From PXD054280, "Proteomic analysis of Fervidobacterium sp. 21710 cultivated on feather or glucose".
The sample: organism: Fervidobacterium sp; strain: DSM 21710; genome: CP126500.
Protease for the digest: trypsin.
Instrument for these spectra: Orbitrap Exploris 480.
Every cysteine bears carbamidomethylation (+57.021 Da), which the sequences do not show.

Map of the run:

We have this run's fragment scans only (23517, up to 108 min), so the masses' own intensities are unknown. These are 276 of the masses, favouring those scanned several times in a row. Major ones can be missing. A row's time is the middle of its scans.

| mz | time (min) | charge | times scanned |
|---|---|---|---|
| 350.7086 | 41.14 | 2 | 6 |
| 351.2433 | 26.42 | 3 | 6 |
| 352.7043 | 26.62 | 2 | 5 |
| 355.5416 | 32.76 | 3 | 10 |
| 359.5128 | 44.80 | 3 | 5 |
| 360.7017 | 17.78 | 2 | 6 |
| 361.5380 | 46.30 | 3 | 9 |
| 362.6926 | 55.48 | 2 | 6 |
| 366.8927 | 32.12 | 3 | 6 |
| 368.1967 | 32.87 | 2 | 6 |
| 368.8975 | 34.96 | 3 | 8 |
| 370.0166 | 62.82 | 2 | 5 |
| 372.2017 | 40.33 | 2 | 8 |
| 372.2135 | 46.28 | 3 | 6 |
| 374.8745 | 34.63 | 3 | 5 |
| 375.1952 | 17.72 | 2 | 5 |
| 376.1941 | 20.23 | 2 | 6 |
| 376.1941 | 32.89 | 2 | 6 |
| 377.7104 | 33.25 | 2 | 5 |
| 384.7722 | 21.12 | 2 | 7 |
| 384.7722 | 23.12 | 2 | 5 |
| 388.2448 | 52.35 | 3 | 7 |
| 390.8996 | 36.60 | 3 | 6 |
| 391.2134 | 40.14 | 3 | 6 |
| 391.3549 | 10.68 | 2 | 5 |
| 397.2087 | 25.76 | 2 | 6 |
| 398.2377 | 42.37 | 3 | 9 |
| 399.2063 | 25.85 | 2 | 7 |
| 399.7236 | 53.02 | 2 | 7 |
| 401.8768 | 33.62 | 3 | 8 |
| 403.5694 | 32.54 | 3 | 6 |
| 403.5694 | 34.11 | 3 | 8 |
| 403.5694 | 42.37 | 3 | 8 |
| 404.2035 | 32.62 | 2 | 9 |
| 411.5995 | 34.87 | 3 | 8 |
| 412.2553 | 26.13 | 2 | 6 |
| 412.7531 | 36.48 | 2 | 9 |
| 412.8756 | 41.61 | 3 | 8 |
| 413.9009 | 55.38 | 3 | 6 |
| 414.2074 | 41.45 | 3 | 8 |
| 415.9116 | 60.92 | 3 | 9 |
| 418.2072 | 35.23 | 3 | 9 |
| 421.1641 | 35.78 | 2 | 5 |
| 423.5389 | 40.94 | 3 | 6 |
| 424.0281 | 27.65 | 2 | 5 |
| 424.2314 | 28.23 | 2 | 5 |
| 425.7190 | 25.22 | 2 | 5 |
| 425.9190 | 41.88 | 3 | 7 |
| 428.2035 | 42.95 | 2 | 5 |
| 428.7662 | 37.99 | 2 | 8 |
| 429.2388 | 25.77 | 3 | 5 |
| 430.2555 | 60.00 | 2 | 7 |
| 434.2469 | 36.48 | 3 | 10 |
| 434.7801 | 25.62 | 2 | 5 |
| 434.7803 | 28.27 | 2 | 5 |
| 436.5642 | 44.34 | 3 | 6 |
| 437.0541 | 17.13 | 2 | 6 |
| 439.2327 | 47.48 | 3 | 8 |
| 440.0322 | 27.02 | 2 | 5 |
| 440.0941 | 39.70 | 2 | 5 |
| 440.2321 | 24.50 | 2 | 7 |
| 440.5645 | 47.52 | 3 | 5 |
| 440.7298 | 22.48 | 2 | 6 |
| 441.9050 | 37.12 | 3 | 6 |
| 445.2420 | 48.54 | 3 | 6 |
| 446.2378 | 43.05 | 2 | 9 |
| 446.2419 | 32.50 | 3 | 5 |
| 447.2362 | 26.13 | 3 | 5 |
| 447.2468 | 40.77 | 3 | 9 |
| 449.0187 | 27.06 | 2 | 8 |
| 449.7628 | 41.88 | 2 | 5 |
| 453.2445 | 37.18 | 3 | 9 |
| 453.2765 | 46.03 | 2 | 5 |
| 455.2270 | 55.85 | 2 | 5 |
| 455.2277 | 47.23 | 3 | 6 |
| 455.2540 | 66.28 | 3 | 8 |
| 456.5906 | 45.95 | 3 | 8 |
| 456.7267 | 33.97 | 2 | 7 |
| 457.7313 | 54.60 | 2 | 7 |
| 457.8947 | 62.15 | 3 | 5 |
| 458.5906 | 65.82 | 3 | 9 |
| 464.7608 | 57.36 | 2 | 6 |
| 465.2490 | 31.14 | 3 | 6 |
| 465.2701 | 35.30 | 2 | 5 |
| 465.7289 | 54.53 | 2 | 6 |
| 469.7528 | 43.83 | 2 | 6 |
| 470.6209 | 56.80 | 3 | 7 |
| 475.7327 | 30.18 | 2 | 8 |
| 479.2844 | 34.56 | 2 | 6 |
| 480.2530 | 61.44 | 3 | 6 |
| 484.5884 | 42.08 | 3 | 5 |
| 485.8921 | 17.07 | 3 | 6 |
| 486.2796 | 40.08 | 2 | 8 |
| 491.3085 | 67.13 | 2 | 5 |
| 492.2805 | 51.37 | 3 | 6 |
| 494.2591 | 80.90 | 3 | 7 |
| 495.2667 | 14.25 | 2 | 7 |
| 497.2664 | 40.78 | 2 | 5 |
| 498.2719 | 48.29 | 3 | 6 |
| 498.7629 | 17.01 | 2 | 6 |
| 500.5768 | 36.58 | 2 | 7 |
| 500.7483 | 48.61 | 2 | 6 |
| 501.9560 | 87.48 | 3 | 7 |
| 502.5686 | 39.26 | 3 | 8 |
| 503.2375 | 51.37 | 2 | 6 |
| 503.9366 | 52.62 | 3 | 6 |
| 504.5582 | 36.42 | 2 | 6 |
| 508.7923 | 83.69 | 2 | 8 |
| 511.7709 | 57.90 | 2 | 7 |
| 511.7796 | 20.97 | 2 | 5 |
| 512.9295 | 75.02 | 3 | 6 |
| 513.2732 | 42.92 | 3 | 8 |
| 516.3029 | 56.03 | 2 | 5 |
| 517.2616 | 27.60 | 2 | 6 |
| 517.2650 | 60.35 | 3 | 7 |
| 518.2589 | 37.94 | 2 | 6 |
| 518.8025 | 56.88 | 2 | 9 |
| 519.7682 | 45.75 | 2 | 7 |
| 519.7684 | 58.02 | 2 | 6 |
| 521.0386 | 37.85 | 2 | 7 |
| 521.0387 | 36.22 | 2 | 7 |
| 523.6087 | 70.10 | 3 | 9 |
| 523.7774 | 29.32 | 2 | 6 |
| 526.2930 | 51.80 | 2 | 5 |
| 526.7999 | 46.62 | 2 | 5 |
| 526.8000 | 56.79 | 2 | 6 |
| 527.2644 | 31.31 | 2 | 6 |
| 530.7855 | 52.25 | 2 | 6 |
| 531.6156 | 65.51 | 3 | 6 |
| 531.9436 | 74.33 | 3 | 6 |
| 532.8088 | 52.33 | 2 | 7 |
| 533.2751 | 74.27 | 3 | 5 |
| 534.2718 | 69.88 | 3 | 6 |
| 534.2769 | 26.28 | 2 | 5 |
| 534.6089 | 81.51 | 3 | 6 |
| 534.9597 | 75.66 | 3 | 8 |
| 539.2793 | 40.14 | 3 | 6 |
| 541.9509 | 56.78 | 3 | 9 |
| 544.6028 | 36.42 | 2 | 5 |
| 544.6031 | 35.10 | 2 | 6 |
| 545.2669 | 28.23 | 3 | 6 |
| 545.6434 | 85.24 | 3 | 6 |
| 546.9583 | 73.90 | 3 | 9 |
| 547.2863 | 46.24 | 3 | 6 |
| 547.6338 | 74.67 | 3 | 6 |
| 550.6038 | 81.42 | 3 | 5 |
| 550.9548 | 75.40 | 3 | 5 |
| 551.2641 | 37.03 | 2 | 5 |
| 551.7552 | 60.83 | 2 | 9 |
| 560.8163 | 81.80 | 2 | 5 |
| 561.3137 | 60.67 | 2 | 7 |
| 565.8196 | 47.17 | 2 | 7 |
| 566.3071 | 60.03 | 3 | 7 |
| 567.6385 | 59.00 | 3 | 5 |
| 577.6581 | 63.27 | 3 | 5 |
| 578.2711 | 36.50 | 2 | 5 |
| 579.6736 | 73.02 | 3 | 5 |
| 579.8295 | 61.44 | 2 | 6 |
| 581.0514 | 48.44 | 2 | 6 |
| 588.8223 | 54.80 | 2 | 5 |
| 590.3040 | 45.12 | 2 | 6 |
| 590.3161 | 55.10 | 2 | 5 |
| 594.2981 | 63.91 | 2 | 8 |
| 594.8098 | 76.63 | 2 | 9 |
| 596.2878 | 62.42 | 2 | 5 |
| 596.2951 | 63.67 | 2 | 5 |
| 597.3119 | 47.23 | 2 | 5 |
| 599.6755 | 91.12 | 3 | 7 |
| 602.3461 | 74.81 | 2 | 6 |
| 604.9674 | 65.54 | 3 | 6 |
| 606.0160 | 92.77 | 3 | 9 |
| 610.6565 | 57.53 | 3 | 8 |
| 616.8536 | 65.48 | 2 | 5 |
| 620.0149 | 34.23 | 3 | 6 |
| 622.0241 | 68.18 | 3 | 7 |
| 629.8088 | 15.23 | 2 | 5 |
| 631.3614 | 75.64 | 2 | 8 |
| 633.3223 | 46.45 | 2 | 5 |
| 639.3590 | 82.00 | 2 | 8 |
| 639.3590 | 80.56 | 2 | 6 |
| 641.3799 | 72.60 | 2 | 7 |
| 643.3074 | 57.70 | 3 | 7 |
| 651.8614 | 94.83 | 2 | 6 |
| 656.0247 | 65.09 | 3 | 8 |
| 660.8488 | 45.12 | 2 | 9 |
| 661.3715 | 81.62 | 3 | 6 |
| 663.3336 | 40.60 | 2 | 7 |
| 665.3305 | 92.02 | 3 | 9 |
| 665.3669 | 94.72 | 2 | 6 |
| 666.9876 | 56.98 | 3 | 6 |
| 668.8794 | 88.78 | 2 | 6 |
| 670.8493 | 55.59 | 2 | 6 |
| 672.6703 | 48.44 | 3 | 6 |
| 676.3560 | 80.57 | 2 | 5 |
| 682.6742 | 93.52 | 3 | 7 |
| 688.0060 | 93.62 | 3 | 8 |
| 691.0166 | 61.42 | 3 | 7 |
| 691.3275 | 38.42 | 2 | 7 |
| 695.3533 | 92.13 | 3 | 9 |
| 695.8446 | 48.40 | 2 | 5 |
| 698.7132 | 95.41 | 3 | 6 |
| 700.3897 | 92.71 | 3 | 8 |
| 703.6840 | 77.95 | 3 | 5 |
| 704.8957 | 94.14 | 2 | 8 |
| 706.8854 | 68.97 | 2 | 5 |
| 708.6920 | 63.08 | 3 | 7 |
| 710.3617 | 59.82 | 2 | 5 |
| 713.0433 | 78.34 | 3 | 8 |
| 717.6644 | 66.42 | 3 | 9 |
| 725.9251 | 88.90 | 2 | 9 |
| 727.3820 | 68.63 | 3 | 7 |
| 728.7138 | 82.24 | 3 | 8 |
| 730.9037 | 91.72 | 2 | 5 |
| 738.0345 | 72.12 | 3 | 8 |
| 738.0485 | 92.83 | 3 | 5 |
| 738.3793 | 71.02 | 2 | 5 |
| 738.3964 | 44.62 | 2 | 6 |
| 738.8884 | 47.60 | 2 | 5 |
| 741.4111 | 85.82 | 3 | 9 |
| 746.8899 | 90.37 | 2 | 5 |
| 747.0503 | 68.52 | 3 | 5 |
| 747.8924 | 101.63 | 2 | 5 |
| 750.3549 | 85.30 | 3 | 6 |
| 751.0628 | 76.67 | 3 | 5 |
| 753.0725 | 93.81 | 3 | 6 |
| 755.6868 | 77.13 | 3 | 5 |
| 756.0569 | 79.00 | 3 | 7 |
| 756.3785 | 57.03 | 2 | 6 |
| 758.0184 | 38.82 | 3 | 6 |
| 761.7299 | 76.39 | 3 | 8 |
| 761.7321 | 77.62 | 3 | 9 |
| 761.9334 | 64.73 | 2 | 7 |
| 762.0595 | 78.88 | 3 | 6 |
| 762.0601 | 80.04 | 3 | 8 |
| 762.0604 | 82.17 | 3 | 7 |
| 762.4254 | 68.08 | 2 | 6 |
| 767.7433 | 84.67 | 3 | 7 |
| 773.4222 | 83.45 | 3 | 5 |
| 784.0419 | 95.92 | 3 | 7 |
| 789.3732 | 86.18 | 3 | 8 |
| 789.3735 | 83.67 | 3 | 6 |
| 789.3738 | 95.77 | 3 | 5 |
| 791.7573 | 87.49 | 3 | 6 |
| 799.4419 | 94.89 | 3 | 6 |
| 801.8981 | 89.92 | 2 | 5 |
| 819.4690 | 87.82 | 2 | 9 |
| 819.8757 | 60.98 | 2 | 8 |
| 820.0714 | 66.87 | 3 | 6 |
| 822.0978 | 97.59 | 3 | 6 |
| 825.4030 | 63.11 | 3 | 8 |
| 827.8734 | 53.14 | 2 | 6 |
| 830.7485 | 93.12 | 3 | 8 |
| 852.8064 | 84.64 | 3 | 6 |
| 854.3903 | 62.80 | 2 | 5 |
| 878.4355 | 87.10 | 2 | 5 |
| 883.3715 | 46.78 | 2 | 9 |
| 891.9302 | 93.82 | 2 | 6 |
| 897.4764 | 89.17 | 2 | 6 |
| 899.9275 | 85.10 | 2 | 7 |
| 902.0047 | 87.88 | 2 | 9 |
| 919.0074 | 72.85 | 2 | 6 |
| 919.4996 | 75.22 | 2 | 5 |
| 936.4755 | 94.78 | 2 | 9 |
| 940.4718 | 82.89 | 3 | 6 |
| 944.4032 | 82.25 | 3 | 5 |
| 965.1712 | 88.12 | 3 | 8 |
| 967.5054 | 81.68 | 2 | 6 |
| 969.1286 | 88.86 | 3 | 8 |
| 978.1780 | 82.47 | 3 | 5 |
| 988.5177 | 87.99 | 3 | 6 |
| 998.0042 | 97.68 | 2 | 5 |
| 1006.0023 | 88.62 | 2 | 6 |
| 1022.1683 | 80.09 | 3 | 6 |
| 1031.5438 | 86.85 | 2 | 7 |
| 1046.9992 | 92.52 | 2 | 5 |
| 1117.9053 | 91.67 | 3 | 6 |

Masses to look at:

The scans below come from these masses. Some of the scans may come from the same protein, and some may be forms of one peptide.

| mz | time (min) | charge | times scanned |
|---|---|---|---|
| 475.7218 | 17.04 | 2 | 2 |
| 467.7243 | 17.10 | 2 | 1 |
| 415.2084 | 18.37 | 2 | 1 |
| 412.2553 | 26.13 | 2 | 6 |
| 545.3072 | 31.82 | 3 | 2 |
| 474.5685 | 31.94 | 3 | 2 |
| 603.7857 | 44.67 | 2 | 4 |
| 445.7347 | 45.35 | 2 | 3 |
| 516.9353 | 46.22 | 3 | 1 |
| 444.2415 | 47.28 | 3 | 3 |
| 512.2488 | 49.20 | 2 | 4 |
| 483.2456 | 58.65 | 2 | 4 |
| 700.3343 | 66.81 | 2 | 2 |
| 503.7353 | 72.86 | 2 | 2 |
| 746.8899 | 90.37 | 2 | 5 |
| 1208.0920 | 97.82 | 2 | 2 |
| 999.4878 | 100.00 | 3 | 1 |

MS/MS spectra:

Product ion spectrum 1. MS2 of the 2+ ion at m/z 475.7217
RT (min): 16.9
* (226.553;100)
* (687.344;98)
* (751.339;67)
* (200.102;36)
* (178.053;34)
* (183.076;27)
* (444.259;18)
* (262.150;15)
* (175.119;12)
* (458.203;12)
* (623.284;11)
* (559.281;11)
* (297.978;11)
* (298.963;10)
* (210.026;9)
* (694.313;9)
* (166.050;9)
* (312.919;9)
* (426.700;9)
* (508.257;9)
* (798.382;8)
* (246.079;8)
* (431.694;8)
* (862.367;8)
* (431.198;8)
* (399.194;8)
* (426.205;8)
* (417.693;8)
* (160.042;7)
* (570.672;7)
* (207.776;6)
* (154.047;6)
Best match: AQGADM(+15.99)VSR
Probability: 99%
Protein: Glycosidase (ENL60_01215, A0A832IM57, Fervidobacterium pennivorans)
Annotation:
- y1, 175.12
- b2-17, 183.08
- b2, 200.10
- y2, 262.15
- y8-18^2, 431.20
- y8-17^2, 431.69
- y4-64, 444.26
- y4, 508.26
- y5-64, 559.28
- y5, 623.28
- y7-64, 687.34
- y6, 694.31
- y7, 751.34
- y8-17, 862.37

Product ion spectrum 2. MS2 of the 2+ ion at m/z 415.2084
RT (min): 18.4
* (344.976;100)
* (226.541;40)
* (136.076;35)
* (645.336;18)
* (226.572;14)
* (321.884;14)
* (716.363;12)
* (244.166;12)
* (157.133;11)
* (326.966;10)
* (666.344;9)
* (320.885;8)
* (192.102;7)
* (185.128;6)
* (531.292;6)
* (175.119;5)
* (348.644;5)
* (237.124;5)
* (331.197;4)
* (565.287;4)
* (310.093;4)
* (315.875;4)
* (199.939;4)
Best match: YTAYSPK
Probability: 75%
Protein: Glycosidase (ENL60_01215, A0A832IM57, Fervidobacterium pennivorans), if the peptide is right
Annotation:
- imm Y, 136.08
- a2, 237.12
- y2, 244.17
- y3, 331.20
- y5, 565.29
- y6, 666.34

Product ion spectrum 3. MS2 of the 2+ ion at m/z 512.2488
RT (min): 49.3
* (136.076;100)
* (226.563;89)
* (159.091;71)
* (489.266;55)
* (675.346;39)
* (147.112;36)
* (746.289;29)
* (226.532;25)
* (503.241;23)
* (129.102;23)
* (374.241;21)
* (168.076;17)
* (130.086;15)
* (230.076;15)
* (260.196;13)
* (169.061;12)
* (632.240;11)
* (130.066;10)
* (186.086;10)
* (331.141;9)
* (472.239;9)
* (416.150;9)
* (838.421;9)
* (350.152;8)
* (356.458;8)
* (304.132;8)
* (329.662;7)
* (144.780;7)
Best match: QGYWDNLK
Probability: 99%
Protein: Glycosidase (ENL60_01215, A0A832IM57, Fervidobacterium pennivorans)
Annotation:
- y1-18, 129.10
- y1-17, 130.09
- imm Y, 136.08
- y1, 147.11
- imm W, 159.09
- b2-18, 168.08
- b2-17, 169.06
- b2, 186.09
- int. DN, 230.08
- y2, 260.20
- y5-17^2, 329.66
- b3-18, 331.14
- int. YW, 350.15
- y3, 374.24
- y4-17, 472.24
- y4, 489.27
- precursor-18^2, 503.24
- b5-18, 632.24
- y5, 675.35
- b6-18, 746.29

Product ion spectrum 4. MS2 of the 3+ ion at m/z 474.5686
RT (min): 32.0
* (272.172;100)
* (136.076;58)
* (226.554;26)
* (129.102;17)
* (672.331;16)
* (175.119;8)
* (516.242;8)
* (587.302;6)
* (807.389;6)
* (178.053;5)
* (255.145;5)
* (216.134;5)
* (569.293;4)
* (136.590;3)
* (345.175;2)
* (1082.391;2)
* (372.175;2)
Best match: SKEELYGVEDPR
Probability: 99%
Protein: Glycosidase (ENL60_01215, A0A832IM57, Fervidobacterium pennivorans)
Annotation:
- imm Y, 136.08
- y2^2, 136.59
- y1, 175.12
- b2, 216.13
- y2-17, 255.15
- y2, 272.17
- b3, 345.18
- int. EEL, 372.18
- y4, 516.24
- b5-18, 569.29
- b5, 587.30
- y6, 672.33
- b7, 807.39

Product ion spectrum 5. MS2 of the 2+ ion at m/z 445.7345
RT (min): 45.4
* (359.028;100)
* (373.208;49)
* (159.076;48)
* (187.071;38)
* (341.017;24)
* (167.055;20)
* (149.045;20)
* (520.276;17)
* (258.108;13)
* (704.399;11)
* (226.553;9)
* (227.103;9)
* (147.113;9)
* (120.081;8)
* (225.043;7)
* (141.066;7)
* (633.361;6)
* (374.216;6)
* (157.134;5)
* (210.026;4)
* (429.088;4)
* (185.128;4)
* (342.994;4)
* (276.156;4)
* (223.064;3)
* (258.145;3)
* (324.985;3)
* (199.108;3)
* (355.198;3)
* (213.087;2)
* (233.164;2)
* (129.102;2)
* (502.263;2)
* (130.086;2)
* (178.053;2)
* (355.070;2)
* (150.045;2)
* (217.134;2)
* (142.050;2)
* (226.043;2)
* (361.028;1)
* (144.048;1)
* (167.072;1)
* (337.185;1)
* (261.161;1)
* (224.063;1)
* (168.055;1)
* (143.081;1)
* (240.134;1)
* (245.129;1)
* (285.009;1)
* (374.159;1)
Best match: DAALFPEK
Probability: 99%
Protein: a variant or close relative of Glycosidase (ENL60_01215, A0A832IM57, Fervidobacterium pennivorans)
Annotation:
- imm F, 120.08
- y1-18, 129.10
- y1-17, 130.09
- int. AA, 143.08
- y1, 147.11
- int. AL-28, 157.13
- a2, 159.08
- int. AL, 185.13
- b2, 187.07
- int. PE-28, 199.11
- int. FP-28, 217.13
- int. PE, 227.10
- int. LF-28, 233.16
- int. FP, 245.13
- b3, 258.11
- y2-18, 258.15
- int. LF, 261.16
- y2, 276.16
- y3-18, 355.20
- y3, 373.21
- y4-18, 502.26
- y4, 520.28
- y5, 633.36
- y6, 704.40

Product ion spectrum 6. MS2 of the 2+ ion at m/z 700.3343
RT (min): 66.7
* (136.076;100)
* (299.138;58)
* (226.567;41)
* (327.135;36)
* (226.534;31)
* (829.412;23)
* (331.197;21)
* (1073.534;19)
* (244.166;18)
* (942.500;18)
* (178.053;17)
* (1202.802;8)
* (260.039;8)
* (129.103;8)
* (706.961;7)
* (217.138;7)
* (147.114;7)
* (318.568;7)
Best match: YYMLYTAYSPK
Probability: 99%
Protein: Glycosidase (ENL60_01215, A0A832IM57, Fervidobacterium pennivorans)
Annotation:
- y1-18, 129.10
- imm Y, 136.08
- y1, 147.11
- y2, 244.17
- a2, 299.14
- b2, 327.14
- y3, 331.20
- y7, 829.41
- y8, 942.50
- y9, 1073.53

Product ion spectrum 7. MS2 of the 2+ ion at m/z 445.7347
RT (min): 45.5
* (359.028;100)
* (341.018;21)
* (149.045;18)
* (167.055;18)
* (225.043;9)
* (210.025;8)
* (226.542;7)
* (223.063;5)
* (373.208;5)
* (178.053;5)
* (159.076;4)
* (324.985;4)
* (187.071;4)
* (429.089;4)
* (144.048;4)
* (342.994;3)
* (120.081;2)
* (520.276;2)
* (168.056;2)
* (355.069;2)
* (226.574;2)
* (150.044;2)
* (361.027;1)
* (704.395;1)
The same precursor as scan 5 and at about the same time. The peaks in common include that scan's b2, y3, y4 and y6.
Best match: DAALFPEK
Probability: 90%
Protein: a variant or close relative of Glycosidase (ENL60_01215, A0A832IM57, Fervidobacterium pennivorans)
Annotation:
- imm F, 120.08
- a2, 159.08
- b2, 187.07
- y3, 373.21
- y4, 520.28
- y6, 704.40

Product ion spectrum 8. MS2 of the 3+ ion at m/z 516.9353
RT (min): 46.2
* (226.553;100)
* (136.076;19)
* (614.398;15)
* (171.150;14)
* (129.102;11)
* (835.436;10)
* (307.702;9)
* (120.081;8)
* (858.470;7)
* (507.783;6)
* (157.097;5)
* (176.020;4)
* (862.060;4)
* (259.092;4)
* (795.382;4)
Best match: EELYGVEDPRITK
Probability: 90%
Protein: Glycosidase (ENL60_01215, A0A832IM57, Fervidobacterium pennivorans)
Annotation:
- y1-18, 129.10
- imm Y, 136.08
- b2, 259.09
- y5^2, 307.70
- y9^2, 507.78
- y5, 614.40
- y7, 858.47

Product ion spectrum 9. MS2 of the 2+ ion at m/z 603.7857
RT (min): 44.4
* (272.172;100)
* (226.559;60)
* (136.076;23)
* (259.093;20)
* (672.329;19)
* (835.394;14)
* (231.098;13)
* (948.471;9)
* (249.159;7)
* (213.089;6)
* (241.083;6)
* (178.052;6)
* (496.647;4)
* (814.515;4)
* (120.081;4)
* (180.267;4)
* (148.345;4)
Best match: EELYGVEDPR
Probability: 90%
Protein: Glycosidase (ENL60_01215, A0A832IM57, Fervidobacterium pennivorans)
Annotation:
- imm Y, 136.08
- int. DP, 213.09
- a2, 231.10
- b2-18, 241.08
- b2, 259.09
- y2, 272.17
- y6, 672.33
- y7, 835.39
- y8, 948.47

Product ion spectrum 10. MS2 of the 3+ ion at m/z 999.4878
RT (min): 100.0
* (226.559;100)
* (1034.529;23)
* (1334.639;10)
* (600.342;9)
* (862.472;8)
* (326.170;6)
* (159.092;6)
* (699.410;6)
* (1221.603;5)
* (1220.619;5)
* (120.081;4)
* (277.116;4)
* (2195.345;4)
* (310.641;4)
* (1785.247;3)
Best match: FEPDIWLAFSDDLINWGDYVSIAGPR
Probability: 90%
Protein: a variant or close relative of Glycosidase (ENL60_01215, A0A832IM57, Fervidobacterium pennivorans)
Annotation:
- imm F, 120.08
- imm W, 159.09
- b2, 277.12
- int. PDI, 326.17
- y6, 600.34
- y7, 699.41
- y8, 862.47
- y10, 1034.53
- y12, 1334.64

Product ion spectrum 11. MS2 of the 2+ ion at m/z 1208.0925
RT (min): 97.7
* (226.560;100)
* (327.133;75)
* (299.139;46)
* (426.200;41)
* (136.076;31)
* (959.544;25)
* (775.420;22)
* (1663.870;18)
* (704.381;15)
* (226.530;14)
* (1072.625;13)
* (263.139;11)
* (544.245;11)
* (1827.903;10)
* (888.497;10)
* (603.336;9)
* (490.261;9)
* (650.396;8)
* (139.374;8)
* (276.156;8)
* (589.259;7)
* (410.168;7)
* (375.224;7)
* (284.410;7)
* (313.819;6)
Best match: YYVYYGAADNYIALATIDVEK
Probability: 99%
Protein: a variant or close relative of Glycosidase (ENL60_01215, A0A832IM57, Fervidobacterium pennivorans)
Annotation:
- imm Y, 136.08
- int. YV, 263.14
- y2, 276.16
- a2, 299.14
- b2, 327.13
- y3, 375.22
- b3, 426.20
- b4, 589.26
- y5, 603.34
- y6, 704.38
- y7, 775.42
- y8, 888.50
- y9, 959.54
- y10, 1072.63
- y16, 1663.87

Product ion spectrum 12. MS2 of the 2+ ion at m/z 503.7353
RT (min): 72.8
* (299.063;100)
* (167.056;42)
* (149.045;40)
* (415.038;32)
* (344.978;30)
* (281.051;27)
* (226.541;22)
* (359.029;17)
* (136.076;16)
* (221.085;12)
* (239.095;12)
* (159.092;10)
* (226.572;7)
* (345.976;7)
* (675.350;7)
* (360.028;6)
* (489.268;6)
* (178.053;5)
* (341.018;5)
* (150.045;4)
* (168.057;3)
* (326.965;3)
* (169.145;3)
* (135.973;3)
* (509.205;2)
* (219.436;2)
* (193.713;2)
Best match: (-17.03)-QGYWDNLK
Probability: 90%
Protein: Glycosidase (ENL60_01215, A0A832IM57, Fervidobacterium pennivorans)
Annotation:
- imm Y, 136.08
- imm W, 159.09
- y4, 489.27
- y5, 675.35

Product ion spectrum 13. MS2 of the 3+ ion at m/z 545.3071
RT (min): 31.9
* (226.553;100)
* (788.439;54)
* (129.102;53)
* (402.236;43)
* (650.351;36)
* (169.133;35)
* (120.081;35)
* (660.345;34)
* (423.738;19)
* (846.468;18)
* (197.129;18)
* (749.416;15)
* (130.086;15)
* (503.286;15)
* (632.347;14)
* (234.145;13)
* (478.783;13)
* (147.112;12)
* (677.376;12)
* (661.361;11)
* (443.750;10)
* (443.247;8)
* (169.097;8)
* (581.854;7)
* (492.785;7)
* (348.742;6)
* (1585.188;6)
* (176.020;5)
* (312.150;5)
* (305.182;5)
Best match: FNRLEKPVFTPASK
Probability: 99%
Protein: Glycosidase (ENL60_01215, A0A832IM57, Fervidobacterium pennivorans)
Annotation:
- imm F, 120.08
- y1-18, 129.10
- y1-17, 130.09
- y1, 147.11
- int. PA, 169.10
- int. PV-28, 169.13
- int. PV, 197.13
- y2, 234.15
- y3, 305.18
- y4, 402.24
- y8^2, 423.74
- b7^2, 443.25
- y9-18^2, 478.78
- b8^2, 492.79
- y5, 503.29
- y6-18, 632.35
- y6, 650.35
- b5, 660.35
- y7, 749.42
- b6, 788.44
- y8, 846.47

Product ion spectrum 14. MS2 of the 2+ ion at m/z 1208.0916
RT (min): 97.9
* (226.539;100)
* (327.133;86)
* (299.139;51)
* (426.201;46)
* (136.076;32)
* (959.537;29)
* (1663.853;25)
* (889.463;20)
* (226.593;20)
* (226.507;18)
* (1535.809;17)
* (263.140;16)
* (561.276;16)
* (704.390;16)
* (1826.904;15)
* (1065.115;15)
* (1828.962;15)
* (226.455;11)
Same precursor as scan 11 and at about the same time. The peaks in common include that scan's b2, b3, y6, y9 and y16.
Best match: YYVYYGAADNYIALATIDVEK
Probability: 90%
Protein: a variant or close relative of Glycosidase (ENL60_01215, A0A832IM57, Fervidobacterium pennivorans)
Annotation:
- imm Y, 136.08
- int. YV, 263.14
- a2, 299.14
- b2, 327.13
- b3, 426.20
- y6, 704.39
- y9, 959.54
- y14, 1535.81
- y16, 1663.85
- y17, 1826.90

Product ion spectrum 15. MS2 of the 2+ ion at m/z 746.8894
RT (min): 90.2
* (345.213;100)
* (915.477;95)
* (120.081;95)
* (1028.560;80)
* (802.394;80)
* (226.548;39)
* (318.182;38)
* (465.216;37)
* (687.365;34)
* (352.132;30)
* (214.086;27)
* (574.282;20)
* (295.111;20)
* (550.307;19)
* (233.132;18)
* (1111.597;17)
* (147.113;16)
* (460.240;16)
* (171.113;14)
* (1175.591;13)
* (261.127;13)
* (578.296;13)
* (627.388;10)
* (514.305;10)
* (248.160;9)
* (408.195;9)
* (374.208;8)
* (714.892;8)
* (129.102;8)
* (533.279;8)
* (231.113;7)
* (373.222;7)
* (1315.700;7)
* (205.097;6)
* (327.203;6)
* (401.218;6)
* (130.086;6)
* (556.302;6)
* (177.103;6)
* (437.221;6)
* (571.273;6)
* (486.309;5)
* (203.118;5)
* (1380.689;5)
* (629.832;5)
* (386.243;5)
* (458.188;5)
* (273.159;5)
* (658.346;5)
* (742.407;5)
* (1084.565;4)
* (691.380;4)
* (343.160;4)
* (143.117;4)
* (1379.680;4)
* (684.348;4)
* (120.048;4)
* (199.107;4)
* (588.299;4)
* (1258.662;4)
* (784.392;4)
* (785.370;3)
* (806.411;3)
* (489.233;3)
Best match: LGFM(+15.99)LLDLNDPTK
Probability: 99%
Protein: Glycosidase (ENL60_01215, A0A832IM57, Fervidobacterium pennivorans)
Annotation:
- imm F, 120.08
- y1-18, 129.10
- y1-17, 130.09
- a2, 143.12
- y1, 147.11
- b2, 171.11
- int. GF-28, 177.10
- int. PT, 199.11
- int. GF, 205.10
- int. M(+15.99)L-28, 233.13
- y2, 248.16
- int. M(+15.99)L, 261.13
- int. FM(+15.99), 295.11
- b3, 318.18
- y3-18, 327.20
- int. DLN, 343.16
- y3, 345.21
- int. GFM(+15.99), 352.13
- int. M(+15.99)LL, 374.21
- b4-64, 401.22
- int. FM(+15.99)L, 408.20
- a4, 437.22
- int. DLND, 458.19
- y4, 460.24
- b4, 465.22
- int. M(+15.99)LLD, 489.23
- b5-64, 514.31
- a5, 550.31
- y10-64^2, 556.30
- y5, 574.28
- b5, 578.30
- y10^2, 588.30
- b6-64, 627.39
- y6, 687.37
- b6, 691.38
- precursor-64^2, 714.89
- y7-17, 785.37
- y7, 802.39
- b7, 806.41
- y8, 915.48
- y9, 1028.56
- b10-64, 1084.57
- y10-64, 1111.60
- y10, 1175.59
- y11-64, 1258.66
- y12, 1379.68
- y12 isotope, 1380.69

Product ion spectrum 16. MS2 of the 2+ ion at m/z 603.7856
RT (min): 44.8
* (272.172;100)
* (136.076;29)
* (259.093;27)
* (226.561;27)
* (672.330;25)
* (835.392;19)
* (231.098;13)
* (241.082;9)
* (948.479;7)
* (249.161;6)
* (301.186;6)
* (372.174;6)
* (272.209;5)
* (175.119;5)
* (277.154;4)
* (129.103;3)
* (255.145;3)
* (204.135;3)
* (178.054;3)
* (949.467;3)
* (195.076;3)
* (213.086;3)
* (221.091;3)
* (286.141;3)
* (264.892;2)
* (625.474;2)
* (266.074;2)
Same precursor as scan 9 and at about the same time. The peaks in common include that scan's b2, y2, y6, y7 and y8.
Best match: EELYGVEDPR
Probability: 99%
Protein: Glycosidase (ENL60_01215, A0A832IM57, Fervidobacterium pennivorans)
Annotation:
- imm Y, 136.08
- y1, 175.12
- int. DP, 213.09
- int. YG, 221.09
- a2, 231.10
- b2-18, 241.08
- int. LY-28, 249.16
- y2-17, 255.15
- b2, 259.09
- y2, 272.17
- int. LY, 277.15
- int. GVE, 286.14
- b3, 372.17
- y6, 672.33
- y7, 835.39
- y8, 948.48

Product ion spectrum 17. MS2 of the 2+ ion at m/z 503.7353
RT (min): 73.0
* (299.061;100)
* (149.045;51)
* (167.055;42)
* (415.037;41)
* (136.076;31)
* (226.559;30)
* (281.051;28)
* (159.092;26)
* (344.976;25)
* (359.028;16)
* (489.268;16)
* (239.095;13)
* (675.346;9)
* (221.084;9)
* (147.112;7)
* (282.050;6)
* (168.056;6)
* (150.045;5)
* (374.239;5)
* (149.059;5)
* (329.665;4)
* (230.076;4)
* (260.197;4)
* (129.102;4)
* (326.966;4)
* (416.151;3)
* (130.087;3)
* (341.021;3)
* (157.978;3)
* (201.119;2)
Compared with scan 3, the neutral mass is about 17.03 Da lighter. The peaks in common include scan 3's y1, y2, y3, y4 and y5.
Best match: (-17.03)-QGYWDNLK
Probability: 99%
Protein: Glycosidase (ENL60_01215, A0A832IM57, Fervidobacterium pennivorans)
Annotation:
- y1-18, 129.10
- y1-17, 130.09
- imm Y, 136.08
- y1, 147.11
- imm W, 159.09
- y2, 260.20
- y5-17^2, 329.67
- y3, 374.24
- y4, 489.27
- y5, 675.35

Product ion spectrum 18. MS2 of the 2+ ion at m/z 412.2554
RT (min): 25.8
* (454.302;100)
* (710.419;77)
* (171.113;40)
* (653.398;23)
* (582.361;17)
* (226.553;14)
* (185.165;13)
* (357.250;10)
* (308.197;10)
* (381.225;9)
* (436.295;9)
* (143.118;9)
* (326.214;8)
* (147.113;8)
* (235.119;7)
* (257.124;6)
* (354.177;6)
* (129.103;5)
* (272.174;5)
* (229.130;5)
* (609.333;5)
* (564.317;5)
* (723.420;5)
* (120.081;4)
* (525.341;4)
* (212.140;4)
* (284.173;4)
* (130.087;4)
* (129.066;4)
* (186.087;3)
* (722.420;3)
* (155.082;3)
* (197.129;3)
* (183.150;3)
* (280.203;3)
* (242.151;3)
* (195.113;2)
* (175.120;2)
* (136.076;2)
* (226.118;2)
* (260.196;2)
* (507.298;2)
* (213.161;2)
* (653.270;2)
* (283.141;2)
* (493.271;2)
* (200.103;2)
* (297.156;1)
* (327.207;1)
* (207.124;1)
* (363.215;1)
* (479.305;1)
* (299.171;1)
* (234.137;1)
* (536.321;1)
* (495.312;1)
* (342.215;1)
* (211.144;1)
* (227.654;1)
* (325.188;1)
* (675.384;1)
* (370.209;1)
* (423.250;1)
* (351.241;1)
Best match: IGAGAPPIK
Probability: 99%
Protein: Glycosidase (ENL60_01215, A0A832IM57, Fervidobacterium pennivorans)
Annotation:
- int. GA, 129.07
- y1-18, 129.10
- y1-17, 130.09
- a2, 143.12
- y1, 147.11
- b2, 171.11
- int. PI-28, 183.15
- int. GAG, 186.09
- int. PP, 195.11
- int. AGA, 200.10
- int. PI, 211.14
- int. GAP, 226.12
- y4^2, 227.65
- b3, 242.15
- int. GAGA, 257.12
- y2, 260.20
- int. AGAP, 297.16
- b4, 299.17
- int. PPI, 308.20
- a5, 342.22
- y3, 357.25
- b5, 370.21
- y4-18, 436.30
- y4, 454.30
- y5, 525.34
- a7, 536.32
- b7, 564.32
- y6, 582.36
- y7, 653.40
- y8, 710.42

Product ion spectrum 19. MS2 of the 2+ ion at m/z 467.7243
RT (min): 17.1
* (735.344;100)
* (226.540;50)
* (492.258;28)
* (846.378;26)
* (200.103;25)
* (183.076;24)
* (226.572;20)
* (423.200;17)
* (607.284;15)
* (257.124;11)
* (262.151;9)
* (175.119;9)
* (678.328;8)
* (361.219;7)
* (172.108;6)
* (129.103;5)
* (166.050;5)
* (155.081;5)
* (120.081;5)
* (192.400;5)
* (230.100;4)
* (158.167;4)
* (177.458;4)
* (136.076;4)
Compared with scan 1, the neutral mass is about 15.99 Da lighter. The peaks in common include that scan's b2, y1 and y2. Shifted by that mass: scan 1's y4 to 492.26, y5 to 607.28, y6 to 678.33, y7 to 735.34.
Best match: AQGADMVSR
Probability: 99%
Protein: Glycosidase (ENL60_01215, A0A832IM57, Fervidobacterium pennivorans)
Annotation:
- a2, 172.11
- y1, 175.12
- b2-17, 183.08
- b2, 200.10
- b3, 257.12
- y2, 262.15
- y3, 361.22
- y8-18^2, 423.20
- y4, 492.26
- y5, 607.28
- y6, 678.33
- y7, 735.34
- y8-17, 846.38

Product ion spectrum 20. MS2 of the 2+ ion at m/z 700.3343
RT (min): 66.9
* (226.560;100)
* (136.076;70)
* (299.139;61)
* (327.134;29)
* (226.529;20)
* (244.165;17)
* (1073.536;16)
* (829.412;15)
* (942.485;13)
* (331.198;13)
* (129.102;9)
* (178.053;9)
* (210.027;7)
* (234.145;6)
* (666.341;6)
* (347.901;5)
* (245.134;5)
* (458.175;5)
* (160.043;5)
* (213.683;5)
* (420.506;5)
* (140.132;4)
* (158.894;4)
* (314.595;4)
The same precursor as scan 6 and at about the same time. Recurring here: that scan's b2, y2, y3, y7, y8 and y9.
Best match: YYMLYTAYSPK
Probability: 99%
Protein: Glycosidase (ENL60_01215, A0A832IM57, Fervidobacterium pennivorans)
Annotation:
- y1-18, 129.10
- imm Y, 136.08
- y2, 244.17
- int. ML, 245.13
- a2, 299.14
- b2, 327.13
- y3, 331.20
- b3, 458.18
- y6, 666.34
- y7, 829.41
- y8, 942.49
- y9, 1073.54

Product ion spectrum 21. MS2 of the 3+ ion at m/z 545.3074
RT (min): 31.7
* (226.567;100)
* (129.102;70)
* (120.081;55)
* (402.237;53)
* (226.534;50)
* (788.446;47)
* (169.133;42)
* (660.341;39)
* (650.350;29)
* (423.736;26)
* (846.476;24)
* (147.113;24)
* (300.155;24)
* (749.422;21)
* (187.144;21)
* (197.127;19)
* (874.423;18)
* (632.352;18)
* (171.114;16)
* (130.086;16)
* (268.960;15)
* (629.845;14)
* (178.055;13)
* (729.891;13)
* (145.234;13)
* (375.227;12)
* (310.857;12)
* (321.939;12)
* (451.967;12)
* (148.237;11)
Same precursor as scan 13 and at about the same time. Recurring here: scan 13's b5, b6, y1, y4, y6, y7, y8 and y8^2.
Best match: FNRLEKPVFTPASK
Probability: 90%
Protein: Glycosidase (ENL60_01215, A0A832IM57, Fervidobacterium pennivorans)
Annotation:
- imm F, 120.08
- y1-18, 129.10
- y1-17, 130.09
- y1, 147.11
- int. PV-28, 169.13
- int. PV, 197.13
- y4, 402.24
- y8^2, 423.74
- y6-18, 632.35
- y6, 650.35
- b5, 660.34
- y7, 749.42
- b6, 788.45
- y8, 846.48

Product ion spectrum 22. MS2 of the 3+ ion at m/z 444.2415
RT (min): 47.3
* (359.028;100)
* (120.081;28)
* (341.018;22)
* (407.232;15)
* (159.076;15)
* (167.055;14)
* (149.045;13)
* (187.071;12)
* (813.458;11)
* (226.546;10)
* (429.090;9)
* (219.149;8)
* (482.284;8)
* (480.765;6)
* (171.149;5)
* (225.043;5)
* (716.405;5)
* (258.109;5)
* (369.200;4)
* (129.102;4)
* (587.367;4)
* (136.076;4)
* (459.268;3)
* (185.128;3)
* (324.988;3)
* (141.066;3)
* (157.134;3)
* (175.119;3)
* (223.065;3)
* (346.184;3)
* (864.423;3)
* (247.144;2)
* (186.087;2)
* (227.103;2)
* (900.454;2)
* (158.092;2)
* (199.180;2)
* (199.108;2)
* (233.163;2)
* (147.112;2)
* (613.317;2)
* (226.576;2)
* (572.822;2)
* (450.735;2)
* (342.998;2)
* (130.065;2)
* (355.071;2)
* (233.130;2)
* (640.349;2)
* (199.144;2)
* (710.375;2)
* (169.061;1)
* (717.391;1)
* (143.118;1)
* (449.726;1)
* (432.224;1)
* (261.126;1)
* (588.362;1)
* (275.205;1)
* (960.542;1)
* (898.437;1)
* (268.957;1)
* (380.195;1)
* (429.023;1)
Relative to scan 5, this peptide measures about 440.25 Da heavier. The peaks in common include that scan's b2 and b3. Moved by the same mass: scan 5's y1 to 587.37 (y5 here), y2 to 716.41 (y6 here), y3 to 813.46 (y7 here).
Best match: DAALFPEKINGR
Probability: 99%
Protein: a variant or close relative of Glycosidase (ENL60_01215, A0A832IM57, Fervidobacterium pennivorans)
Annotation:
- imm F, 120.08
- y1-17, 158.09
- a2, 159.08
- b2-18, 169.06
- y1, 175.12
- b2, 187.07
- b3, 258.11
- y3, 346.18
- y7^2, 407.23
- y4, 459.27
- y8^2, 480.77
- y10^2, 572.82
- y5, 587.37
- y6, 716.41
- y7, 813.46

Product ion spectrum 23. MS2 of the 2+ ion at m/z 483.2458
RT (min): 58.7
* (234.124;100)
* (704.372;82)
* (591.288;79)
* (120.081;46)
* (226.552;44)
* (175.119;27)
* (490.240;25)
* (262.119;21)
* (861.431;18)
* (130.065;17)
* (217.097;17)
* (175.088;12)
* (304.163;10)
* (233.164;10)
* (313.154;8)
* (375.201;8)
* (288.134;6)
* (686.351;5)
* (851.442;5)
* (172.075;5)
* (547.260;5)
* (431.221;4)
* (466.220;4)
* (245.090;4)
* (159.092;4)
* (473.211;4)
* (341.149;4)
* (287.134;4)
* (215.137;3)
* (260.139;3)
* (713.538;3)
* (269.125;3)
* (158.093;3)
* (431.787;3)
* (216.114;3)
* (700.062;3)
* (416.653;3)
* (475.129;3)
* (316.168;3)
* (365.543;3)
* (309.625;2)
Best match: NFITWER
Probability: 99%
Protein: Glycosidase (ENL60_01215, A0A832IM57, Fervidobacterium pennivorans)
Annotation:
- imm F, 120.08
- y1-17, 158.09
- imm W, 159.09
- y1, 175.12
- int. IT, 215.14
- a2, 234.12
- b2-17, 245.09
- int. TW-28, 260.14
- b2, 262.12
- y2-17, 287.13
- int. TW, 288.13
- y2, 304.16
- b3, 375.20
- y3-17, 473.21
- y3, 490.24
- y4, 591.29
- y5, 704.37
- y6, 851.44

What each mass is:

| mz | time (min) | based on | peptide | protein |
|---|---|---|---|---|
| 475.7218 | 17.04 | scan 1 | AQGADM(+15.99)VSR | Glycosidase (A0A832IM57) |
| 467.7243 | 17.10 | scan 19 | AQGADMVSR | Glycosidase (A0A832IM57) |
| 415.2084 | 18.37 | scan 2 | YTAYSPK (uncertain) | Glycosidase (A0A832IM57), if the peptide is right |
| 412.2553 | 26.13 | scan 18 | IGAGAPPIK | Glycosidase (A0A832IM57) |
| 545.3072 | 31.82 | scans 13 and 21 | FNRLEKPVFTPASK | Glycosidase (A0A832IM57) |
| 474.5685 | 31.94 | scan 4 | SKEELYGVEDPR | Glycosidase (A0A832IM57) |
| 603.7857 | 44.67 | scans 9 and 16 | EELYGVEDPR | Glycosidase (A0A832IM57) |
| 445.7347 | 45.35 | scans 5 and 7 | DAALFPEK | a variant or close relative of Glycosidase (A0A832IM57) |
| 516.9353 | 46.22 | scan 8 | EELYGVEDPRITK | Glycosidase (A0A832IM57) |
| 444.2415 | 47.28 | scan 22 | DAALFPEKINGR | a variant or close relative of Glycosidase (A0A832IM57) |
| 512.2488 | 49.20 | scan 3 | QGYWDNLK | Glycosidase (A0A832IM57) |
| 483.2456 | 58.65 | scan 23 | NFITWER | Glycosidase (A0A832IM57) |
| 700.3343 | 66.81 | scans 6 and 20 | YYMLYTAYSPK | Glycosidase (A0A832IM57) |
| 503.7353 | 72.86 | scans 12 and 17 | (-17.03)-QGYWDNLK | Glycosidase (A0A832IM57) |
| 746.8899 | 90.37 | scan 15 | LGFM(+15.99)LLDLNDPTK | Glycosidase (A0A832IM57) |
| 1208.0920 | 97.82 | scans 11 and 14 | YYVYYGAADNYIALATIDVEK | a variant or close relative of Glycosidase (A0A832IM57) |
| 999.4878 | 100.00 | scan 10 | FEPDIWLAFSDDLINWGDYVSIAGPR | a variant or close relative of Glycosidase (A0A832IM57) |

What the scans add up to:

- Scans 1, 3, 4, 5, 6, 7, 8, 9, 10, 11, 12, 13, 14, 15, 16, 17, 18, 19, 20, 21, 22 and 23: 14 peptides of Glycosidase (ENL60_01215, A0A832IM57, Fervidobacterium pennivorans) or of its close relatives. Scan 2 may belong here too.